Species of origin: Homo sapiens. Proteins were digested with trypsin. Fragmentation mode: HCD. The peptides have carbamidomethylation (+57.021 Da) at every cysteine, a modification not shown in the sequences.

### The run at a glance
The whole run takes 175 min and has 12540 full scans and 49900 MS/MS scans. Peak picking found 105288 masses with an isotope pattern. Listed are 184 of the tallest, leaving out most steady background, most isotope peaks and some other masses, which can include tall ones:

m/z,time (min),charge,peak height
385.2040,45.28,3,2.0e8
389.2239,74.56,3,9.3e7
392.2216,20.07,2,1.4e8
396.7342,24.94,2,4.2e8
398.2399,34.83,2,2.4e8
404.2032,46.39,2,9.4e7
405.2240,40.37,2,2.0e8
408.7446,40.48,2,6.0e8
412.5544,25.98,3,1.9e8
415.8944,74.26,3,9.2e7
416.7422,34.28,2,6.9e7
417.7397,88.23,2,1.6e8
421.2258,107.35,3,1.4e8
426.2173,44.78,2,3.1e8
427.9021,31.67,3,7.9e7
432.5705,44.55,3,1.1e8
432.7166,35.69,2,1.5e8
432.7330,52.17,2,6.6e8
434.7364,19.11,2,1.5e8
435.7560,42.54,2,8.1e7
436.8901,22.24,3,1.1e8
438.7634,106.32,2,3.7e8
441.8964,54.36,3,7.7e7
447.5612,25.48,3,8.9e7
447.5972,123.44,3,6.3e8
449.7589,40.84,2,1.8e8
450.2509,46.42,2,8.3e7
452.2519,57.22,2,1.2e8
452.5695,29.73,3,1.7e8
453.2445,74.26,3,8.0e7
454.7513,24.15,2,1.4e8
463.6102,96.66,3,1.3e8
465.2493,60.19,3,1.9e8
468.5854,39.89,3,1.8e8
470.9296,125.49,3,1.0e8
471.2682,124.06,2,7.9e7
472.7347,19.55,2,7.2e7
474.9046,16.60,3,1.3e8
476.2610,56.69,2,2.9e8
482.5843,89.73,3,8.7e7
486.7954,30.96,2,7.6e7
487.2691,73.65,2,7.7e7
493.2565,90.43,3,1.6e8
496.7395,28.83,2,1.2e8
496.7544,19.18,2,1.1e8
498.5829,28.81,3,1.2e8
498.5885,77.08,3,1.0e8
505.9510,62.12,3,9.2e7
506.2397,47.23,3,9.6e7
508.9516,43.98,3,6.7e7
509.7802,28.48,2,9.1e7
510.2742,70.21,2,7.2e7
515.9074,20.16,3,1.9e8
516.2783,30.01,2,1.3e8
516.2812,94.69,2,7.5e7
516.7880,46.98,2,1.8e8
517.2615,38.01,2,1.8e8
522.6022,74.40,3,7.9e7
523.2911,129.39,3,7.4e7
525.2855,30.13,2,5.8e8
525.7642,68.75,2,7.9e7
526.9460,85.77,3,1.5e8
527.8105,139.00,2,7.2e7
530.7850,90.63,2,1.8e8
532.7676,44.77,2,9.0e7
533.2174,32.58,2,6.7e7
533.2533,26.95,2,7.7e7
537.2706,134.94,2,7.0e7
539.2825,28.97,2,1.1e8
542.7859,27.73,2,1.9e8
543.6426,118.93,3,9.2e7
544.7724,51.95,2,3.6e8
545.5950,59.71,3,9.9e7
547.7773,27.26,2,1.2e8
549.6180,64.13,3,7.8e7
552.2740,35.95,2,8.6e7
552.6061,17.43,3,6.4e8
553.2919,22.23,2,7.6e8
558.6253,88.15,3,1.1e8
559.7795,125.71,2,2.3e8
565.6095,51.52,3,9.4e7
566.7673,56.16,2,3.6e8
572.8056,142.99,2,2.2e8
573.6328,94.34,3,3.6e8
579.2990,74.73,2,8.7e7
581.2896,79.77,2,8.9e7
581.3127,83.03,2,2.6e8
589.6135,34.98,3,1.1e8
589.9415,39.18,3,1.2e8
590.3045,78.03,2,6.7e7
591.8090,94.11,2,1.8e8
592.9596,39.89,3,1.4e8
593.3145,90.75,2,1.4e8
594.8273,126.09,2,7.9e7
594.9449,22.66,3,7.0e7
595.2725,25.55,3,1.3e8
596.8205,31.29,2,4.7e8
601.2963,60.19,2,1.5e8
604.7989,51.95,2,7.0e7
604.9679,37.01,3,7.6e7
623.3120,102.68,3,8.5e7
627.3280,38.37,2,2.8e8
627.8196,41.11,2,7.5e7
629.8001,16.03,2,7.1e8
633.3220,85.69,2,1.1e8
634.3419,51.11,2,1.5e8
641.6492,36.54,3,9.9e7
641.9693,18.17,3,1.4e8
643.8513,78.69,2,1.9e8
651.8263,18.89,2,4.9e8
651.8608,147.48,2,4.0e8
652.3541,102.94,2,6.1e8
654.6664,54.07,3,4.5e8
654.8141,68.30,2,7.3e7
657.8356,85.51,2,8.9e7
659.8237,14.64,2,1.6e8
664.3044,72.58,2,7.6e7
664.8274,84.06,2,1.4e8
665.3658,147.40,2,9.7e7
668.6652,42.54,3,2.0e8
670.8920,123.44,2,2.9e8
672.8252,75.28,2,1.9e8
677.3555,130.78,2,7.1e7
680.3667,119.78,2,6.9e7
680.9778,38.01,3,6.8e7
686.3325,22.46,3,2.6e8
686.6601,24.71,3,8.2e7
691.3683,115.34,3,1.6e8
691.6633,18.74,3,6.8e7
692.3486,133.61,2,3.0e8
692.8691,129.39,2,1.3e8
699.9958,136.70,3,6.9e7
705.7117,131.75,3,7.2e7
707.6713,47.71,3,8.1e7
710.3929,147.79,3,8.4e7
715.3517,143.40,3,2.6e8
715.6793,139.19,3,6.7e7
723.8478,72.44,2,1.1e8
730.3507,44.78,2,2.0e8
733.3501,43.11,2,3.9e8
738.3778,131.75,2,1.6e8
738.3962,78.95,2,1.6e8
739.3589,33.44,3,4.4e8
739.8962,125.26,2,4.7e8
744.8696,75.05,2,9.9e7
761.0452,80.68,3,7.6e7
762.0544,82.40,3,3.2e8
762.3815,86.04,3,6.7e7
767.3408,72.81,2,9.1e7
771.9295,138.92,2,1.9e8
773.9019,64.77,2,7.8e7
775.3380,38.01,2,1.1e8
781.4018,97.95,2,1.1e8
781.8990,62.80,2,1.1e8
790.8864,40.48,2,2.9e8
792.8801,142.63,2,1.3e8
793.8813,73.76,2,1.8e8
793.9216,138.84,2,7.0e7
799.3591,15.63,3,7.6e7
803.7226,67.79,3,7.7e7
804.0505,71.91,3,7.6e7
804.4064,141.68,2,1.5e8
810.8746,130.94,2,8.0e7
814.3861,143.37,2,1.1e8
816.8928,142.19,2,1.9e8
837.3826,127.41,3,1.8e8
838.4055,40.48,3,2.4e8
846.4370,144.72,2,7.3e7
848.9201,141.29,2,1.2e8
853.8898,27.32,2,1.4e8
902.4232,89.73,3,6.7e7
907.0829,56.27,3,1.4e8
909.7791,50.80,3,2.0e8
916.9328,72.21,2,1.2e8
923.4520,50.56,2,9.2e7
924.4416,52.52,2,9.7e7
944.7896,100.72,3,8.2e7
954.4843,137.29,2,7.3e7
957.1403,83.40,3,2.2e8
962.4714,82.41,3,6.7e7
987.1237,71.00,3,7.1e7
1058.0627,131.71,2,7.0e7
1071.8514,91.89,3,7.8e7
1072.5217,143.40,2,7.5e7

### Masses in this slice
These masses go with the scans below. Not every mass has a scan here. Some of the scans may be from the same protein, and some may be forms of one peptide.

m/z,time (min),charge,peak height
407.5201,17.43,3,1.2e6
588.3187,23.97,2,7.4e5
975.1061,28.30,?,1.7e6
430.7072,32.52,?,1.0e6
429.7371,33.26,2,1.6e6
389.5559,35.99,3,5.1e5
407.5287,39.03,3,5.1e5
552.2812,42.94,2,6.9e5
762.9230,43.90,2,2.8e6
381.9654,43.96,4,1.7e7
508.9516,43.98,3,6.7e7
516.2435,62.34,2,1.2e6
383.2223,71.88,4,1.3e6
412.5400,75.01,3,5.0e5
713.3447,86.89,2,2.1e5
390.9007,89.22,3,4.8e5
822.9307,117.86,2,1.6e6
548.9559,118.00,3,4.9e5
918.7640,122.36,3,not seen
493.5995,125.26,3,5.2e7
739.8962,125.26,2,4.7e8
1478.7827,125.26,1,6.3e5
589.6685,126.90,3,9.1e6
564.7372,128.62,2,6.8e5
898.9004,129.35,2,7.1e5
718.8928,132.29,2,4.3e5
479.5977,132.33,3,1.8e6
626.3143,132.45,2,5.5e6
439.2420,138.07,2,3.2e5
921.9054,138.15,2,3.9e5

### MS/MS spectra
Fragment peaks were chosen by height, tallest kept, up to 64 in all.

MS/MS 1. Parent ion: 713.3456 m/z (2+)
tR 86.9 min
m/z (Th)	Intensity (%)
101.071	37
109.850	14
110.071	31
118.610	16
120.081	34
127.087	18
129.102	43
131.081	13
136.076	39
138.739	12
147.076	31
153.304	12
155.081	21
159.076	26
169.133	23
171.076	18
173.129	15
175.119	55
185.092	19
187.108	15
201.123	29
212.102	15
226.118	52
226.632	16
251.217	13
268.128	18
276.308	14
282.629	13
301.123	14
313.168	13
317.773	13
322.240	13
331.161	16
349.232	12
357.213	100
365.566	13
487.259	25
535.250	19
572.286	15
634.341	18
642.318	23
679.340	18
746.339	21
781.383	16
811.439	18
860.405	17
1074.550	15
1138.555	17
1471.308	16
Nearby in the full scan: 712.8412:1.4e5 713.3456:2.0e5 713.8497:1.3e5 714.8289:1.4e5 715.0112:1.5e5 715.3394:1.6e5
Sequences that fit: unassigned

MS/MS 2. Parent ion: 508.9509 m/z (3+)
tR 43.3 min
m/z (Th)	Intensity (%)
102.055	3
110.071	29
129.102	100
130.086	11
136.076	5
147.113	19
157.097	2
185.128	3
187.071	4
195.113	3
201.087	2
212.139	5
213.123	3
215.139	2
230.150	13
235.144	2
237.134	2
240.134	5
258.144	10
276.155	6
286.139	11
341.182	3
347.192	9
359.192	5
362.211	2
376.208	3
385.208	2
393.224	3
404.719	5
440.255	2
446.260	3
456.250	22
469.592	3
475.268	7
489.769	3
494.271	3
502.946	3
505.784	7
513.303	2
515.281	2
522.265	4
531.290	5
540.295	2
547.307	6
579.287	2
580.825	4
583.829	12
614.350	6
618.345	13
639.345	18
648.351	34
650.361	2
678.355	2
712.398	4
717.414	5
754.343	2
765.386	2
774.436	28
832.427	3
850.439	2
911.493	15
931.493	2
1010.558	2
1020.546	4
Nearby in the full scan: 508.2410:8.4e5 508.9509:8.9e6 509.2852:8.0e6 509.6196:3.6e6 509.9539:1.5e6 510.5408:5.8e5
Sequences that fit: {"TKEGVVHGVATVAEK": "99%"}
Fragment assignments:
  102.055 immonium E
  110.071 immonium H
  129.102 y1-H2O
  130.086 y1-NH3
  147.113 y1
  157.097 internal GV
  187.071 internal EG
  201.087 internal AE
  212.139 b2-H2O
  213.123 b2-NH3
  230.150 b2
  237.134 internal VH
  258.144 b5²⁺
  276.155 y2
  286.139 internal EGV
  341.182 b3-H2O
  347.192 y3
  359.192 b3
  376.208 b7²⁺
  385.208 internal EGVV
  393.224 internal GVVH
  404.719 b8²⁺
  446.260 y4
  456.250 y9²⁺
  475.268 y14³⁺
  489.769 b10²⁺
  502.946 precursor-H2O³⁺
  505.784 y10²⁺
  515.281 b5
  531.290 b11-H2O²⁺
  540.295 b11²⁺
  547.307 y5
  580.825 b12-H2O²⁺
  583.829 y12²⁺
  614.350 b6
  618.345 y6
  639.345 y13-H2O²⁺
  648.351 y13²⁺
  712.398 y14²⁺
  717.414 y7
  774.436 y8
  911.493 y9
  1010.558 y10

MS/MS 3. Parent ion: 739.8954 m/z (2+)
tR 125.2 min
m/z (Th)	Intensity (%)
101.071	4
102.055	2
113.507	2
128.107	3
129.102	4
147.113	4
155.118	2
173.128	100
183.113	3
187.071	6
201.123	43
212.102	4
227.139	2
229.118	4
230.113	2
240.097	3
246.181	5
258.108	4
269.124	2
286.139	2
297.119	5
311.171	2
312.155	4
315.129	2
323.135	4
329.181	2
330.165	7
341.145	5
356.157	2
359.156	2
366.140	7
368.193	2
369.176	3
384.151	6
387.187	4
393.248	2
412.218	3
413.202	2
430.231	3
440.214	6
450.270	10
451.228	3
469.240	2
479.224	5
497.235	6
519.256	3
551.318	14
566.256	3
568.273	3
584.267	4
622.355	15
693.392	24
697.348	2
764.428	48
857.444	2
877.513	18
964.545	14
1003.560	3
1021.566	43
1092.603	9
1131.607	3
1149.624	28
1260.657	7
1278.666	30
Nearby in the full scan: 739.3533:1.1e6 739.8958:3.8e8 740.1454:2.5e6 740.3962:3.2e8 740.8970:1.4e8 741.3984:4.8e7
Sequences that fit: {"TVEGAGSIAAATGFVK": "99%"}
Fragment assignments:
  102.055 immonium E
  129.102 y1-H2O
  147.113 y1
  173.128 a2
  183.113 b2-H2O
  187.071 internal EG
  201.123 b2
  212.102 internal ATG-H2O
  229.118 internal VE
  230.113 internal ATG
  240.097 internal EGA-H2O
  246.181 y2
  258.108 internal EGA
  286.139 internal VEG
  312.155 b3-H2O
  315.129 internal EGAG
  329.181 internal AGSI
  330.165 b3
  369.176 b4-H2O
  387.187 b4
  393.248 y3
  440.214 b5-H2O
  450.270 y4
  497.235 b6-H2O
  551.318 y5
  584.267 b7-H2O
  622.355 y6
  693.392 y7
  697.348 b8-H2O
  764.428 y8
  877.513 y9
  964.545 y10
  1003.560 y11-H2O
  1021.566 y11
  1092.603 y12
  1131.607 y13-H2O
  1149.624 y13
  1260.657 y14-H2O
  1278.666 y14

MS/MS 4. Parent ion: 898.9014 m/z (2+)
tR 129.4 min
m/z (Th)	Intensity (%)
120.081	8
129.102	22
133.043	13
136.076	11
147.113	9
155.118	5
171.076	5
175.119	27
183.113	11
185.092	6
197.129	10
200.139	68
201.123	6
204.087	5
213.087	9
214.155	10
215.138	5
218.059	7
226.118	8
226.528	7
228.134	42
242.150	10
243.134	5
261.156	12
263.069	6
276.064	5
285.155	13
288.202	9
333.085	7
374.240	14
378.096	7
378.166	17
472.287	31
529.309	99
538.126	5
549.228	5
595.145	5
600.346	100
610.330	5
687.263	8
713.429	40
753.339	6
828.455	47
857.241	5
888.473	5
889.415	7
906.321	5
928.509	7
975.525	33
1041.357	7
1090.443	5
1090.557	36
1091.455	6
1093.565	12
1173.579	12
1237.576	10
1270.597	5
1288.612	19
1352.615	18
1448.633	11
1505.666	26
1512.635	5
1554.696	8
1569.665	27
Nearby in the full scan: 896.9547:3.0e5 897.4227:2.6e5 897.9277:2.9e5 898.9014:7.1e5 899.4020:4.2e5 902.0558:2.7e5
Sequences that fit: {"NLGCDM(ox)DFDIAGPSIR": "99%"}
Fragment assignments:
  120.081 immonium F
  133.043 immonium C(cam)
  175.119 y1
  183.113 internal SI-H2O
  185.092 internal PS
  200.139 a2
  201.123 internal SI
  218.059 internal GC
  226.118 internal AGP
  228.134 b2
  242.150 internal IAG
  263.069 internal DM(ox)
  276.064 internal CD
  285.155 b3
  288.202 y2
  333.085 internal GCD
  378.096 internal DM(ox)D
  472.287 y4
  529.309 y5
  538.126 internal CDM(ox)D
  600.346 y6
  713.429 y7
  828.455 y8
  975.525 y9
  1090.557 y10
  1237.576 y11
  1288.612 y12-CH4SO
  1352.615 y12
  1505.666 y14-CH4SO
  1512.635 y13
  1569.665 y14

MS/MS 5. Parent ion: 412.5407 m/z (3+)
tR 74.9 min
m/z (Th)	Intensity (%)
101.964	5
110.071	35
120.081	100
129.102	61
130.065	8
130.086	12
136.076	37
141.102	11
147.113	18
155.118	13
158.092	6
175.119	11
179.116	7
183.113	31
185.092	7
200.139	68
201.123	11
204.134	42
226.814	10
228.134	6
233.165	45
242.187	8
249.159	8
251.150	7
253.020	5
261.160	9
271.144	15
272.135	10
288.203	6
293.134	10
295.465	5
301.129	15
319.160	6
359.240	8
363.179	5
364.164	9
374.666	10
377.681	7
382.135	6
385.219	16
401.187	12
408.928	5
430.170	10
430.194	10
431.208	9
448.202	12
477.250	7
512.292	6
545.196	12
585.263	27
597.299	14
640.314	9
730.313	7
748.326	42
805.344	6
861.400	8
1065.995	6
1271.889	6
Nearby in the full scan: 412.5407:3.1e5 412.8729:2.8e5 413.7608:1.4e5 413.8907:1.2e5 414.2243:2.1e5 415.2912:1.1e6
Sequences that fit: {"NIFIYHEDGK": "99%"}
Fragment assignments:
  110.071 immonium H
  120.081 immonium F
  129.102 y1-H2O
  130.086 y1-NH3
  136.076 immonium Y
  147.113 y1
  200.139 a2
  204.134 y2
  228.134 b2
  233.165 internal IF-CO
  261.160 internal IF
  293.134 y5²⁺
  301.129 internal YH
  319.160 y3
  374.666 y6²⁺
  382.135 internal HED
  430.170 internal YHE
  430.194 y4-H2O
  431.208 y7²⁺
  448.202 y4
  545.196 internal YHED
  585.263 y5
  730.313 y6-H2O
  748.326 y6
  861.400 y7

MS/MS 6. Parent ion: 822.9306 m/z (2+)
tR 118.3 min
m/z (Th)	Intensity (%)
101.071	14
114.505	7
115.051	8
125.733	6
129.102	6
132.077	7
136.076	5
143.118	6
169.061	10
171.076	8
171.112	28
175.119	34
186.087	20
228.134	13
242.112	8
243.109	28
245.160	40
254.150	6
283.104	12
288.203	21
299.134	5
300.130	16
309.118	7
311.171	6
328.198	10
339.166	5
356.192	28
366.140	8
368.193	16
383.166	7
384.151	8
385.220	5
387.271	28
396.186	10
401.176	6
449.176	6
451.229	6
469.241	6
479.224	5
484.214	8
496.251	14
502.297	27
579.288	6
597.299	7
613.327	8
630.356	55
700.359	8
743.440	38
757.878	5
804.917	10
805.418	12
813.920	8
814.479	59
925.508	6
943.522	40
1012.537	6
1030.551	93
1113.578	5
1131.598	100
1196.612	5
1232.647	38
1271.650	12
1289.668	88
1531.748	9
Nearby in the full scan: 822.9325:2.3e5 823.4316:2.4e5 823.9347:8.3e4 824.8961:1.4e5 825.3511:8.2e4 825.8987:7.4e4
Sequences that fit: {"IGGQGTTSEAIQDVIR": "99%"}
Fragment assignments:
  101.071 immonium Q
  115.051 internal GG
  143.118 a2
  171.112 b2
  175.119 y1
  186.087 internal GQ
  228.134 b3
  243.109 internal GGQ
  288.203 y2
  300.130 internal GGQG
  328.198 a4
  339.166 b4-NH3
  356.192 b4
  387.271 y3
  396.186 b5-NH3
  496.251 b6-H2O
  502.297 y4
  597.299 b7-H2O
  613.327 y5-NH3
  630.356 y5
  700.359 y13-H2O²⁺
  743.440 y6
  757.878 y15-NH3²⁺
  813.920 precursor-H2O²⁺
  814.479 y7
  925.508 y8-H2O
  943.522 y8
  1012.537 y9-H2O
  1030.551 y9
  1113.578 y10-H2O
  1131.598 y10
  1232.647 y11
  1271.650 y12-H2O
  1289.668 y12

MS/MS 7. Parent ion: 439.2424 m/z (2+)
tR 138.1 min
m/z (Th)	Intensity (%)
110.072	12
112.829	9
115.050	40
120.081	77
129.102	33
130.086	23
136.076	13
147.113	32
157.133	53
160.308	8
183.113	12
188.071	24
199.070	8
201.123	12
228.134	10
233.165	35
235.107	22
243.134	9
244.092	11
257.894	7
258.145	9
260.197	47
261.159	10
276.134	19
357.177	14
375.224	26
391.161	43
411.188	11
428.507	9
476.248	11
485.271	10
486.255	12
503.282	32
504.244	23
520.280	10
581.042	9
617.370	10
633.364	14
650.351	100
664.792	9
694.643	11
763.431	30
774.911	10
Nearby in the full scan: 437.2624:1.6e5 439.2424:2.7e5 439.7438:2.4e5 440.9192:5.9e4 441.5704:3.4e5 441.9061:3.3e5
Sequences that fit: {"NIFENIK": "99%"}
Fragment assignments:
  120.081 immonium F
  129.102 y1-H2O
  130.086 y1-NH3
  147.113 y1
  228.134 b2
  233.165 internal IF-CO
  244.092 internal EN
  260.197 y2
  261.159 internal IF
  357.177 internal ENI
  391.161 internal FEN
  476.248 a4
  485.271 y4-H2O
  486.255 y4-NH3
  503.282 y4
  504.244 b4
  650.351 y5
  763.431 y6

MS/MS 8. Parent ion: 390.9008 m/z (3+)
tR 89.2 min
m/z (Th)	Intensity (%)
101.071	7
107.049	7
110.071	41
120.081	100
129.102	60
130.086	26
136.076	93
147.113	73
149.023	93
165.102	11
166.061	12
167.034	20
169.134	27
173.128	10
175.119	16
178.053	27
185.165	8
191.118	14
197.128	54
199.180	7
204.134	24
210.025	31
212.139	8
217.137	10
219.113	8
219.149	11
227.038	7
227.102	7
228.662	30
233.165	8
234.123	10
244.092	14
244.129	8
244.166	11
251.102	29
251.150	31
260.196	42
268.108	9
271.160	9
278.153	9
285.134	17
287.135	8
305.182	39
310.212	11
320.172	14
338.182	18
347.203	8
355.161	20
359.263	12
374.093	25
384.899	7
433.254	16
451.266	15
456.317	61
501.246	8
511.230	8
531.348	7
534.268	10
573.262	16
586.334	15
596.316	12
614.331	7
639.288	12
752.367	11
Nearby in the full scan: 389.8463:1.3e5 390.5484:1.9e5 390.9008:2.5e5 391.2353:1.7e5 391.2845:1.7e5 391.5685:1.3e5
Sequences that fit: {"LHSLYTPVIK": "99%"}
Fragment assignments:
  110.071 immonium H
  129.102 y1-H2O
  130.086 y1-NH3
  136.076 immonium Y
  147.113 y1
  228.662 y4²⁺
  251.150 b2
  260.196 y2
  310.212 internal PVI
  320.172 b3-H2O
  338.182 b3
  359.263 y3
  384.899 precursor-H2O³⁺
  433.254 b4-H2O
  451.266 b4
  456.317 y4
  501.246 internal HSLY
  586.334 a5
  596.316 b5-H2O
  614.331 b5

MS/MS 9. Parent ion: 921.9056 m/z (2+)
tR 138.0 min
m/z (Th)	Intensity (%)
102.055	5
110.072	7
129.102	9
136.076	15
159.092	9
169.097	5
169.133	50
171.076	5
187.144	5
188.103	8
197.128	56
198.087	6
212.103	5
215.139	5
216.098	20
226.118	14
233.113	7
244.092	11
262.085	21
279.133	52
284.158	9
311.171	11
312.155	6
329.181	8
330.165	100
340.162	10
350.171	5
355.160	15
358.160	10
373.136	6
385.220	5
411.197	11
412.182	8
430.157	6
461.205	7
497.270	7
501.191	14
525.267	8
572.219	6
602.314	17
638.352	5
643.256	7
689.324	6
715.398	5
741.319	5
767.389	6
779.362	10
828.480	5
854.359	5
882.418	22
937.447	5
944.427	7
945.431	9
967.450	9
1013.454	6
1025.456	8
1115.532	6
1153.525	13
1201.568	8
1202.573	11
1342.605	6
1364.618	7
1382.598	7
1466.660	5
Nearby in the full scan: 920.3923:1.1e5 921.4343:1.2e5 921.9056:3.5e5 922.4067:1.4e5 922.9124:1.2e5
Sequences that fit: {"NEEGAPQEGILEDMPVD": "99%"}
Fragment assignments:
  102.055 immonium E
  216.098 a2
  226.118 internal GAP
  233.113 y2
  244.092 b2
  312.155 y3-H2O
  330.165 y3
  355.160 internal PQE
  358.160 internal LED
  373.136 b3
  412.182 internal PQEG
  430.157 b4
  461.205 y4
  501.191 b5
  525.267 internal PQEGI
  638.352 internal PQEGIL
  1025.456 b10
  1342.605 y12
  1382.598 b13

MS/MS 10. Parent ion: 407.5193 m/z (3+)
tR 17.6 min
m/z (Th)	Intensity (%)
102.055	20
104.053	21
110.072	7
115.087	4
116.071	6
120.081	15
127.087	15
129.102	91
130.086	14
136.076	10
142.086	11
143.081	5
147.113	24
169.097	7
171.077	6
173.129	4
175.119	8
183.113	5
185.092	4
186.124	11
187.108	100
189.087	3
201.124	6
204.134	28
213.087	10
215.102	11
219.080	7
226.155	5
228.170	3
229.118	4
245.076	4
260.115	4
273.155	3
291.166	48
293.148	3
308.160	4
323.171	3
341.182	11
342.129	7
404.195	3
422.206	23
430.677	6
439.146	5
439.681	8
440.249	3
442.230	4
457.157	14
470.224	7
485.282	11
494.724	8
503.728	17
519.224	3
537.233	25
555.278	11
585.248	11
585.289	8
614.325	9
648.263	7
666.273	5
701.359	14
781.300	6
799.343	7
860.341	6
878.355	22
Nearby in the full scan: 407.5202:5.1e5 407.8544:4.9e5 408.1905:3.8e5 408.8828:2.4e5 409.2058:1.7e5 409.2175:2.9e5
Sequences that fit: {"DVKPDEDMSGK": "99%"}
Fragment assignments:
  102.055 immonium E
  104.053 immonium M
  129.102 y1-H2O
  130.086 y1-NH3
  147.113 y1
  185.092 internal PD-CO
  186.124 y2-H2O
  187.108 a2
  204.134 y2
  213.087 internal PD
  215.102 b2
  219.080 internal MS
  226.155 internal KP
  228.170 internal VK
  245.076 internal DE
  260.115 y5-H2O²⁺
  273.155 y3-H2O
  291.166 y3
  341.182 internal KPD
  342.129 internal PDE
  404.195 y4-H2O
  422.206 y4
  430.677 y8-H2O²⁺
  439.681 y8²⁺
  440.249 b4
  457.157 internal PDED
  470.224 internal KPDE
  494.724 y9-H2O²⁺
  503.728 y9²⁺
  519.224 y5-H2O
  537.233 y5
  555.278 b5
  648.263 y6-H2O
  666.273 y6
  781.300 y7
  799.343 b7
  860.341 y8-H2O
  878.355 y8

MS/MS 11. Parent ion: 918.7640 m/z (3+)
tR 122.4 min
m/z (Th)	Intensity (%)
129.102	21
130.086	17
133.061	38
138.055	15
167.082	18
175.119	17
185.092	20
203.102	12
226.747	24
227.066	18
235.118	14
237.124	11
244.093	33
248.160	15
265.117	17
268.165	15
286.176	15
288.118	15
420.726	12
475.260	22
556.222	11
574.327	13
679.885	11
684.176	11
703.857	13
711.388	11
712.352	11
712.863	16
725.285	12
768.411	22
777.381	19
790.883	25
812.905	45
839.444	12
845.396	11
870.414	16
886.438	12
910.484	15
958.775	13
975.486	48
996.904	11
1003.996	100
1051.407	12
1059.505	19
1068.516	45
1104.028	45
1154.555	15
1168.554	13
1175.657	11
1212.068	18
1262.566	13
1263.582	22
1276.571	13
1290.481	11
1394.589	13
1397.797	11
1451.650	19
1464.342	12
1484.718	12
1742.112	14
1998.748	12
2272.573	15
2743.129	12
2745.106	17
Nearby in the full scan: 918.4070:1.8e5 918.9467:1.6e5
Sequences that fit: {"TTESEAEGPLDAPRPGPAMAGPLSSCR": "90%"}
Fragment assignments:
  175.119 y1
  185.092 b2-H2O
  203.102 b2
  268.165 internal GPL
  288.118 internal SEA
  777.381 y15²⁺
  812.905 y16²⁺
  870.414 y17²⁺
  975.486 y19²⁺
  1003.996 y20²⁺
  1059.505 y21-H2O²⁺
  1068.516 y21²⁺
  1104.028 y22²⁺
  1168.554 y23²⁺
  1212.068 y24²⁺

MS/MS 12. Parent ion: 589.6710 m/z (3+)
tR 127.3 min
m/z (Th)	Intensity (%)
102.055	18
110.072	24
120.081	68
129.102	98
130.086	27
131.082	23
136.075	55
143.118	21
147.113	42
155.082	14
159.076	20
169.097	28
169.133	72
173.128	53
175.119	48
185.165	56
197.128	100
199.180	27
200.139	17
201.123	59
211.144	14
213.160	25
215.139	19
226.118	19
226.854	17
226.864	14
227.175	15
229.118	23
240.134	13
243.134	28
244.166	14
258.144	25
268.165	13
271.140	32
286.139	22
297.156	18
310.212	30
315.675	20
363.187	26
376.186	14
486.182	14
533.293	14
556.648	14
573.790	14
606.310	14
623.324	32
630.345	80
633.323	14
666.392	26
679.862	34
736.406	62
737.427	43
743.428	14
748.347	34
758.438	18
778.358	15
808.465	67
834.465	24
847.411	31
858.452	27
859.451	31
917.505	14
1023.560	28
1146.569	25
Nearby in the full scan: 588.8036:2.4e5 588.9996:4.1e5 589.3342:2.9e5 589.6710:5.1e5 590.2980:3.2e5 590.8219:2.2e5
Sequences that fit: {"VPVILVGNKVDLESER": "99%"}
Fragment assignments:
  102.055 immonium E
  169.133 a2
  175.119 y1
  197.128 b2
  271.140 internal VGN
  310.212 internal PVI
  556.648 y15³⁺
  573.790 y10²⁺
  623.324 y11²⁺
  633.323 y5
  679.862 y12²⁺
  736.406 y13²⁺
  748.347 y6
  834.465 y15²⁺
  847.411 y7
  1146.569 y10

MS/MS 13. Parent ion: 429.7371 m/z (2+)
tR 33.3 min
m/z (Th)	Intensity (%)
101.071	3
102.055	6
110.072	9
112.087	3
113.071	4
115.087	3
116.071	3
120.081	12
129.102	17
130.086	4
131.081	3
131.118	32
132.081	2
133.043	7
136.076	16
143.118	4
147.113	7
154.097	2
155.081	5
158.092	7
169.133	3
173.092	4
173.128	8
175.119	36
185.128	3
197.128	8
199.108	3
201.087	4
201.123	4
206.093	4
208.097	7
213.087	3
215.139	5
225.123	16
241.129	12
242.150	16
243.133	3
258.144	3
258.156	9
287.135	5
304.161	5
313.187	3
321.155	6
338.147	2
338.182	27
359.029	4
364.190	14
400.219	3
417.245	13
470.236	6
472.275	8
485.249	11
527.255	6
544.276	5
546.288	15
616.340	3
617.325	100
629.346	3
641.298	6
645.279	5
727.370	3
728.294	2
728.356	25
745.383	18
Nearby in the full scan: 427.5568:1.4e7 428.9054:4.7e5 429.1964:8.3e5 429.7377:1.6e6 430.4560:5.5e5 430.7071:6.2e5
Sequences that fit: {"LQAELER": "85%", "IQAELER": "15%"}
The sequence fits with Ile and with Leu.
Fragment assignments, taking the likeliest candidate:
  101.071 immonium Q
  102.055 immonium E
  112.087 immonium R-NH3
  158.092 y1-NH3
  173.092 internal AE-CO
  175.119 y1
  201.087 internal AE
  215.139 internal EL-CO
  225.123 b2-NH3
  242.150 b2
  243.133 internal EL
  287.135 y2-NH3
  304.161 y2
  313.187 b3
  364.190 y6-H2O²⁺
  400.219 y3-NH3
  417.245 y3
  546.288 y4
  617.325 y5
  727.370 y6-H2O
  728.356 y6-NH3
  745.383 y6

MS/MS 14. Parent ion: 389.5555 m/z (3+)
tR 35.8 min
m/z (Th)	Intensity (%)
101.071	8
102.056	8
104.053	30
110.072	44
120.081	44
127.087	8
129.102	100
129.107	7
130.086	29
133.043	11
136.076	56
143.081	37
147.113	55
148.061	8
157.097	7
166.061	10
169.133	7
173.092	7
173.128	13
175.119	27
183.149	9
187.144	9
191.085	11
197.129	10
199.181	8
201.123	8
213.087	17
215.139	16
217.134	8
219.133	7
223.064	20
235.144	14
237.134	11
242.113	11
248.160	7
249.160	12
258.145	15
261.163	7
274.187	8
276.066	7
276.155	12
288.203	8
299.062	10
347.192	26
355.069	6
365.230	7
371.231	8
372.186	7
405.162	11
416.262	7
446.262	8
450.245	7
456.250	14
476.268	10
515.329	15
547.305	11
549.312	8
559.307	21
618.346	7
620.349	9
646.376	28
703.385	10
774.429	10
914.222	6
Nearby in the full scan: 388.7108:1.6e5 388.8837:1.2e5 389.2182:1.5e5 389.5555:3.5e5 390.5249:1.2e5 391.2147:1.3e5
Against scan 2, the neutral mass is about 358.19 Da lighter. Recurring here: that scan's y1, y2, y3, y4, y5, y6, y8 and y9²⁺. Shifted by that mass: scan 2's b5 to 157.097 (b2 here).
Sequences that fit: {"GVVHGVATVAEK": "99%"}
Fragment assignments:
  102.056 immonium E
  110.072 immonium H
  129.102 a2
  130.086 y1-NH3
  147.113 y1
  157.097 b2
  258.145 y2-H2O
  276.155 y2
  347.192 y3
  371.231 internal VATV
  446.262 y4
  450.245 b5
  456.250 y9²⁺
  547.305 y5
  549.312 b6
  618.346 y6
  620.349 b7
  703.385 b8-H2O
  774.429 y8

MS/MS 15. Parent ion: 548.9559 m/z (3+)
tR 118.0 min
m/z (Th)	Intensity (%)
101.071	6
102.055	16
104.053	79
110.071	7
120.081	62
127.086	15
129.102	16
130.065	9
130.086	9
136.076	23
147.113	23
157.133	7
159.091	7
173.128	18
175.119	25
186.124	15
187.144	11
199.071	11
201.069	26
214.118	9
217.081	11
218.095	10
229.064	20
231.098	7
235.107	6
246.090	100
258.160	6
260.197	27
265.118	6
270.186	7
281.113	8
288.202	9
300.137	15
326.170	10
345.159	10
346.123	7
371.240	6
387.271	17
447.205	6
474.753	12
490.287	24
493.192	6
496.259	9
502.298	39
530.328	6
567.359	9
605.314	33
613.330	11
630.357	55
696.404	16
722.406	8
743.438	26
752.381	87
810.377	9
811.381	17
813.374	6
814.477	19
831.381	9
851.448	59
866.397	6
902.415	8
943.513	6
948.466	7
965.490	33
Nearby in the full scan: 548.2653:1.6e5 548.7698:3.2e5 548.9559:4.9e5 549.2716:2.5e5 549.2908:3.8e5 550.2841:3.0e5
Same neutral mass as scan 6, in a different charge state and at about the same time. The peaks in common include that scan's y1, y2, y3, y4, y5, y6, y7 and y8.
Sequences that fit: {"IGGQGTTSEAIQDVIR": "99%"}
Fragment assignments:
  101.071 immonium Q
  102.055 immonium E
  175.119 y1
  288.202 y2
  387.271 y3
  502.298 y4
  613.330 y5-NH3
  630.357 y5
  743.438 y6
  813.374 b9-H2O
  814.477 y7
  831.381 b9
  902.415 b10
  943.513 y8

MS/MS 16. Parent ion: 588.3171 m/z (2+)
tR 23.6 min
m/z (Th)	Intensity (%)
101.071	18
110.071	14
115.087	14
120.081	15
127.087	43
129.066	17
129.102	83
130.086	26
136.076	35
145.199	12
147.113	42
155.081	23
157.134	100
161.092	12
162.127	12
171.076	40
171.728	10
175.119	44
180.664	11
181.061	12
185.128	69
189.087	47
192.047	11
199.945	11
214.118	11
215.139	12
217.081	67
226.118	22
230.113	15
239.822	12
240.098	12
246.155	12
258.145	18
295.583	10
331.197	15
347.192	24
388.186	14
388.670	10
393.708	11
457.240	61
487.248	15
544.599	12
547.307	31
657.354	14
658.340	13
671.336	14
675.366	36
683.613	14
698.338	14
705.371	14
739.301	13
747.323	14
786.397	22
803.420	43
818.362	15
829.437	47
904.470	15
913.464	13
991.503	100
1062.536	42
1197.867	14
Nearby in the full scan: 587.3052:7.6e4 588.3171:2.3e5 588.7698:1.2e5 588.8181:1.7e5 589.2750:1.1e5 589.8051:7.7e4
Sequences that fit: {"LASTQQSLAEK": "99%"}
Fragment assignments:
  101.071 immonium Q
  129.102 y1-H2O
  130.086 y1-NH3
  147.113 y1
  157.134 a2
  161.092 internal ST-CO
  171.076 internal ST-H2O
  185.128 b2
  189.087 internal ST
  230.113 internal TQ
  258.145 y2-H2O
  347.192 y3
  457.240 internal QQSL
  487.248 y9-H2O²⁺
  547.307 y5
  657.354 y6-H2O
  658.340 y6-NH3
  675.366 y6
  698.338 b7-H2O
  786.397 y7-NH3
  803.420 y7
  829.437 b8
  904.470 y8
  991.503 y9
  1062.536 y10

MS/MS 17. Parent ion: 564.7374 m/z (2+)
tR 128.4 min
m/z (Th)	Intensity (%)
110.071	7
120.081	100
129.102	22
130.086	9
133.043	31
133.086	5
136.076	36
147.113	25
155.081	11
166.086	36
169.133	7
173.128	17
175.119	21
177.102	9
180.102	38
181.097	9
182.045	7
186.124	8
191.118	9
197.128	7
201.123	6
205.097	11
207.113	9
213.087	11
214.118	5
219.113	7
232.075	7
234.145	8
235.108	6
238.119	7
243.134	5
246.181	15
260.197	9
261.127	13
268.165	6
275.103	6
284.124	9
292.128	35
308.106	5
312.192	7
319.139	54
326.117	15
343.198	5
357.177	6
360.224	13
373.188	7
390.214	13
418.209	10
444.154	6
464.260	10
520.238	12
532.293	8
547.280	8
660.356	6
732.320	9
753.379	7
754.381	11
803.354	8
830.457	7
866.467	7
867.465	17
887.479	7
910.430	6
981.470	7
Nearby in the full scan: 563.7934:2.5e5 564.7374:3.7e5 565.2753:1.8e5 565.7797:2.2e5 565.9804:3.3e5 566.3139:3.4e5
Sequences that fit: {"YQIDPDACF": "99%"}
Fragment assignments:
  120.081 immonium F
  133.043 immonium C(cam)
  136.076 immonium Y
  166.086 y1
  275.103 b2-NH3
  284.124 internal PDA
  292.128 b2
  308.106 y2-H2O
  326.117 y2
  357.177 internal QID
  444.154 internal PDAC
  520.238 b4
  732.320 b6
  803.354 b7

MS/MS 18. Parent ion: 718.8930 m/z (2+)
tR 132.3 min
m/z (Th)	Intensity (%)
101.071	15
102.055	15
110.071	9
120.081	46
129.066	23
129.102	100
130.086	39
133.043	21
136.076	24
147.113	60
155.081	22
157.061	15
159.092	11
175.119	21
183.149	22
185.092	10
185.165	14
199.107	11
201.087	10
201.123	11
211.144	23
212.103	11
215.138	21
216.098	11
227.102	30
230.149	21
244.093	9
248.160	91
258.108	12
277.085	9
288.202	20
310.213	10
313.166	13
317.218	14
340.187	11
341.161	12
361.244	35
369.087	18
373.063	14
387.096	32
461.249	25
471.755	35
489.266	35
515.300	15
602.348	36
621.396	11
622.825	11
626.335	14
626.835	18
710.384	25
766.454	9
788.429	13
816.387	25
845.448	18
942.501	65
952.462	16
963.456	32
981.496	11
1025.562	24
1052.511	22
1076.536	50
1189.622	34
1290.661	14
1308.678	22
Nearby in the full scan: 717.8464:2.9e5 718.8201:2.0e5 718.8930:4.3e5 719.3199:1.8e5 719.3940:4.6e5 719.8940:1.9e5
Sequences that fit: {"KGPEFQEFLLTK": "99%"}
Fragment assignments:
  101.071 immonium Q
  102.055 immonium E
  120.081 immonium F
  129.102 y1-H2O
  130.086 y1-NH3
  147.113 y1
  230.149 y2-H2O
  248.160 y2
  361.244 y3
  621.396 y5
  626.335 y10²⁺
  626.835 y10²⁺ isotope
  710.384 precursor-NH3²⁺
  816.387 b7
  963.456 b8
  1025.562 y8
  1076.536 b9
  1189.622 b10
  1290.661 b11
  1308.678 y11

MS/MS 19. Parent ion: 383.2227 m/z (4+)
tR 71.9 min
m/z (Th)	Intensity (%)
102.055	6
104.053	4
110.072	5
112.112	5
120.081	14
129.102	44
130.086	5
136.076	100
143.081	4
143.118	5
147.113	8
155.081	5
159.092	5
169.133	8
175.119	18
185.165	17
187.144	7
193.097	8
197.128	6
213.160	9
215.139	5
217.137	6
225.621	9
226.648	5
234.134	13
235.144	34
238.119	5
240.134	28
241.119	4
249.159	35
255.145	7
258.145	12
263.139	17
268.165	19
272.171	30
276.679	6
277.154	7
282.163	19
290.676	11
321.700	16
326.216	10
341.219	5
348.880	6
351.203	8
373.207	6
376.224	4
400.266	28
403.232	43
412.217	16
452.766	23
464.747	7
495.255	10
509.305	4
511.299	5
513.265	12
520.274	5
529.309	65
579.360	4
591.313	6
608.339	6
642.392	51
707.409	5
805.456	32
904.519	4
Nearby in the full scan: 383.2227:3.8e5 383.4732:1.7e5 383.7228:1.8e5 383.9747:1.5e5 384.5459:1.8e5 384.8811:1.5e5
Sequences that fit: {"KEPGTLVYIEKPR": "99%"}
Fragment assignments:
  102.055 immonium E
  136.076 immonium Y
  155.081 internal PG
  175.119 y1
  185.165 internal LV-CO
  187.144 internal TL-CO
  197.128 internal TL-H2O
  213.160 internal LV
  215.139 internal TL
  235.144 internal VY-CO
  240.134 b2-H2O
  241.119 b2-NH3
  249.159 internal YI-CO
  255.145 y2-NH3
  258.145 b2
  263.139 internal VY
  272.171 y2
  277.154 internal YI
  321.700 y5²⁺
  376.224 internal LVY
  400.266 y3
  403.232 y6²⁺
  412.217 b4
  452.766 y7²⁺
  495.255 b5-H2O
  509.305 y8²⁺
  511.299 y4-H2O
  513.265 b5
  529.309 y4
  608.339 b6-H2O
  642.392 y5
  707.409 b7-H2O
  805.456 y6
  904.519 y7

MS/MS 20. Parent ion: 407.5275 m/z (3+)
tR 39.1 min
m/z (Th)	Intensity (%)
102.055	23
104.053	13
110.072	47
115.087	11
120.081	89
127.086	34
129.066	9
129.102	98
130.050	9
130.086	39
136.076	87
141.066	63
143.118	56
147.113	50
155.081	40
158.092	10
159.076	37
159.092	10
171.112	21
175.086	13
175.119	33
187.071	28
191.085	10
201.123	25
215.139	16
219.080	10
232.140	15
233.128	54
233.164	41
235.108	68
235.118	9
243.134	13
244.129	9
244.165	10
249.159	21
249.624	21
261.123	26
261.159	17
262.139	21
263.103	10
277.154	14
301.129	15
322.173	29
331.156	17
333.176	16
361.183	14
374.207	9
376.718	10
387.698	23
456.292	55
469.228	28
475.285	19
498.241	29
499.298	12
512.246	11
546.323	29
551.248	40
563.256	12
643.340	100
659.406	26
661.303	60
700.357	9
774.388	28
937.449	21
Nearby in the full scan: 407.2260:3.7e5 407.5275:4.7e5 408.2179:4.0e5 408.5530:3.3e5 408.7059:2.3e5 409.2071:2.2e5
Sequences that fit: {"ADPYLYHEGR": "99%"}
Fragment assignments:
  102.055 immonium E
  110.072 immonium H
  136.076 immonium Y
  158.092 y1-NH3
  159.076 a2
  175.119 y1
  187.071 b2
  232.140 y2
  249.624 y4²⁺
  331.156 y5²⁺
  361.183 y3
  374.207 internal PYL
  387.698 y6²⁺
  469.228 y7²⁺
  498.241 y4
  661.303 y5
  774.388 y6
  937.449 y7

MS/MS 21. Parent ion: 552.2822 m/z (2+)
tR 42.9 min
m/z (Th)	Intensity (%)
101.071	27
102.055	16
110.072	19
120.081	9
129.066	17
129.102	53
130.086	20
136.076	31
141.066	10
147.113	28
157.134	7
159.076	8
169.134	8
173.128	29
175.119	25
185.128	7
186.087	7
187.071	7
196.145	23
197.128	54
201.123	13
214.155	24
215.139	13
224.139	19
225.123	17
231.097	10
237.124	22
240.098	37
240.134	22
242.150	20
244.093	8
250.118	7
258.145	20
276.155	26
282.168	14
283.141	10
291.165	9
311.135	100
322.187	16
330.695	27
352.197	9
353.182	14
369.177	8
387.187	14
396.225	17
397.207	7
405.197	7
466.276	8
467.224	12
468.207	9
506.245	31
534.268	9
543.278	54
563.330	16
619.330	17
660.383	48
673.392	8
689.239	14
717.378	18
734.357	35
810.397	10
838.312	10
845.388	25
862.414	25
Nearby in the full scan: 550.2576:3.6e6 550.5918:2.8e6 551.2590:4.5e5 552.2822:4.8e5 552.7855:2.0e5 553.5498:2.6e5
Sequences that fit: {"QLQDLTEEK": "99%"}
Fragment assignments:
  101.071 a1
  102.055 immonium E
  129.102 y1-H2O
  130.086 y1-NH3
  147.113 y1
  214.155 a2
  224.139 b2-H2O
  225.123 b2-NH3
  242.150 b2
  258.145 y2-H2O
  276.155 y2
  352.197 b3-H2O
  353.182 b3-NH3
  387.187 y3-H2O
  405.197 y3
  467.224 b4-H2O
  468.207 b4-NH3
  506.245 y4
  543.278 precursor-H2O²⁺
  619.330 y5
  734.357 y6
  810.397 b7-H2O
  845.388 y7-NH3
  862.414 y7

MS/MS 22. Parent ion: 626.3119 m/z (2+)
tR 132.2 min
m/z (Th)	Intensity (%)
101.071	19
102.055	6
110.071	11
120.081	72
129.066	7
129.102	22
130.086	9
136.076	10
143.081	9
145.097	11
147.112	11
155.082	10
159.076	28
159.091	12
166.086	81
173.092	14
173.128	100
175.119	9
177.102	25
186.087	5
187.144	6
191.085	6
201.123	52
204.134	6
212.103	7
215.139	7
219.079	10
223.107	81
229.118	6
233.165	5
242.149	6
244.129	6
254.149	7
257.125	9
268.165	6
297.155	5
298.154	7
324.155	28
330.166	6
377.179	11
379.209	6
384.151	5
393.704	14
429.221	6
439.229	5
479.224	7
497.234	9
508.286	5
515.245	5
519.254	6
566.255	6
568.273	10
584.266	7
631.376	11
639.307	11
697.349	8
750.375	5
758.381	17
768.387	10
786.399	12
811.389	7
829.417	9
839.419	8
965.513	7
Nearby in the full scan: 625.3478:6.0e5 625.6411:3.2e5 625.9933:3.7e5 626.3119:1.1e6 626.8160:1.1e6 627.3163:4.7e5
Compared with scan 3, the neutral mass is about 227.17 Da lighter. Recurring here: that scan's b2 and b3. Moved by the same mass: that scan's y3 to 166.086 (y1 here), y4 to 223.107 (y2 here), y5 to 324.155 (y3 here).
Sequences that fit: {"TVEGAGSIAAATGF": "99%"}
Fragment assignments:
  101.071 internal GA-CO
  102.055 immonium E
  120.081 immonium F
  129.066 internal GA
  143.081 internal AA
  145.097 internal AT-CO
  155.082 internal AT-H2O
  159.076 internal TG
  166.086 y1
  173.092 internal AT
  173.128 a2
  186.087 internal GAG
  201.123 b2
  223.107 y2
  229.118 internal VE
  244.129 internal AAT
  324.155 y3
  330.166 b3
  377.179 y4-H2O
  497.234 b6-H2O
  515.245 b6
  519.254 y6-H2O
  584.266 b7-H2O
  697.349 b8-H2O
  768.387 b9-H2O
  786.399 b9
  839.419 b10-H2O

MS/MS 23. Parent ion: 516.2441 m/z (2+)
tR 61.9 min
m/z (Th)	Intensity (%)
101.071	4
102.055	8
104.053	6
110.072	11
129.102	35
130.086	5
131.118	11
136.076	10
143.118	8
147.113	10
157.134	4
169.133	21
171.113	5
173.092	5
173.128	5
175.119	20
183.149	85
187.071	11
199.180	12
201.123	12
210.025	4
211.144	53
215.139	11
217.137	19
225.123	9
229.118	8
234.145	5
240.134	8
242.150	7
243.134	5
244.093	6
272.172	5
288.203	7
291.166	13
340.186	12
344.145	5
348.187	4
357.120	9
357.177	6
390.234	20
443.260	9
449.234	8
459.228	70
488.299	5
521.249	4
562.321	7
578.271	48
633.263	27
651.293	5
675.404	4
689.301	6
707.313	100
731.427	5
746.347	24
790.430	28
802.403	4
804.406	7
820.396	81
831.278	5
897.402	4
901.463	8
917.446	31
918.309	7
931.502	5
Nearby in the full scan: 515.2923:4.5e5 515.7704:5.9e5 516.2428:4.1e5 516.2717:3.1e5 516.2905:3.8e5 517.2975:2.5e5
Sequences that fit: {"EGVLY(ph)VGSK": "90%"}
Fragment assignments:
  102.055 a1
  129.102 y1-H2O
  130.086 y1-NH3
  136.076 immonium Y
  147.113 y1
  187.071 b2
  234.145 y2
  291.166 y3
  390.234 y4
  633.263 y5
  746.347 y6

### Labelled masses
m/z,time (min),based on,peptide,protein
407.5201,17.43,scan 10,DVKPDEDMSGK,KIAA1217
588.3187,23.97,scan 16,LASTQQSLAEK,ERC2
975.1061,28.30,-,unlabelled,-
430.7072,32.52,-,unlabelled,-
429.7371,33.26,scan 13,LQAELER,FBXO41 (or a close relative)
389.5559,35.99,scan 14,GVVHGVATVAEK,SNCA
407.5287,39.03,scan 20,ADPYLYHEGR,KIAA1217
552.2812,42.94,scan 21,QLQDLTEEK,ERC2
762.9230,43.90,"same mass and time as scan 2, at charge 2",TKEGVVHGVATVAEK,SNCA
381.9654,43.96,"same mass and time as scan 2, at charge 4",TKEGVVHGVATVAEK,SNCA
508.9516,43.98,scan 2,TKEGVVHGVATVAEK,SNCA
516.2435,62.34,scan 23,EGVLY(ph)VGSK,SNCA (or a close relative)
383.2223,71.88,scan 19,KEPGTLVYIEKPR,KIAA1217
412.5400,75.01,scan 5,NIFIYHEDGK,ADAP1
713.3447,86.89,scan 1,unlabelled,-
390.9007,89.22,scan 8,LHSLYTPVIK,PREX1
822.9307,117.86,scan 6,IGGQGTTSEAIQDVIR,IDH3G
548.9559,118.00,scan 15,IGGQGTTSEAIQDVIR,IDH3G
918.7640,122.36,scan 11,TTESEAEGPLDAPRPGPAMAGPLSSCR,FBXO41
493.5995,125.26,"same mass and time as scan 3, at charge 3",TVEGAGSIAAATGFVK,SNCA
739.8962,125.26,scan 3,TVEGAGSIAAATGFVK,SNCA
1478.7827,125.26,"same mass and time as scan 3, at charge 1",TVEGAGSIAAATGFVK,SNCA
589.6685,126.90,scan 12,VPVILVGNKVDLESER,RAP2A
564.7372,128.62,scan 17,YQIDPDACF,VDAC1
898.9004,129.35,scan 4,NLGCDM(ox)DFDIAGPSIR,VDAC1
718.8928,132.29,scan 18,KGPEFQEFLLTK,RAP1GAP
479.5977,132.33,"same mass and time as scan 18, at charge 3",KGPEFQEFLLTK,RAP1GAP
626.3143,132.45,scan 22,TVEGAGSIAAATGF,SNCA
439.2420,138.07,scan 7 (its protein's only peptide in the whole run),NIFENIK,DLG5 (rests on one peptide)
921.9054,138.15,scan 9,NEEGAPQEGILEDMPVD,SNCA

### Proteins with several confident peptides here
- Scans 2, 3, 9, 14, 22 and 23: 6 peptides of Alpha-synuclein (SNCA, P37840). These scans cover residues 35-58, 81-96 and 103-119 of its 140 residues. 1 of the peptides could also come from a close relative.
- Scans 4 and 17: 2 peptides of Non-selective voltage-gated ion channel VDAC1 (VDAC1, P21796). These scans cover residues 124-139 and 225-233 of its 283 residues.
- Scans 10, 19 and 20: 3 peptides of Sickle tail protein homolog (KIAA1217, Q5T5P2). These scans cover residues 372-382, 394-403 and 513-525 of its 1943 residues.
- Scans 11 and 13: 2 peptides of F-box only protein 41 (FBXO41, Q8TF61). These scans cover residues 237-243 and 493-519 of its 875 residues. 1 of the peptides could also come from a close relative.
- Scans 16 and 21: 2 peptides of ERC protein 2 (ERC2, O15083). These scans cover residues 512-520 and 823-833 of its 957 residues.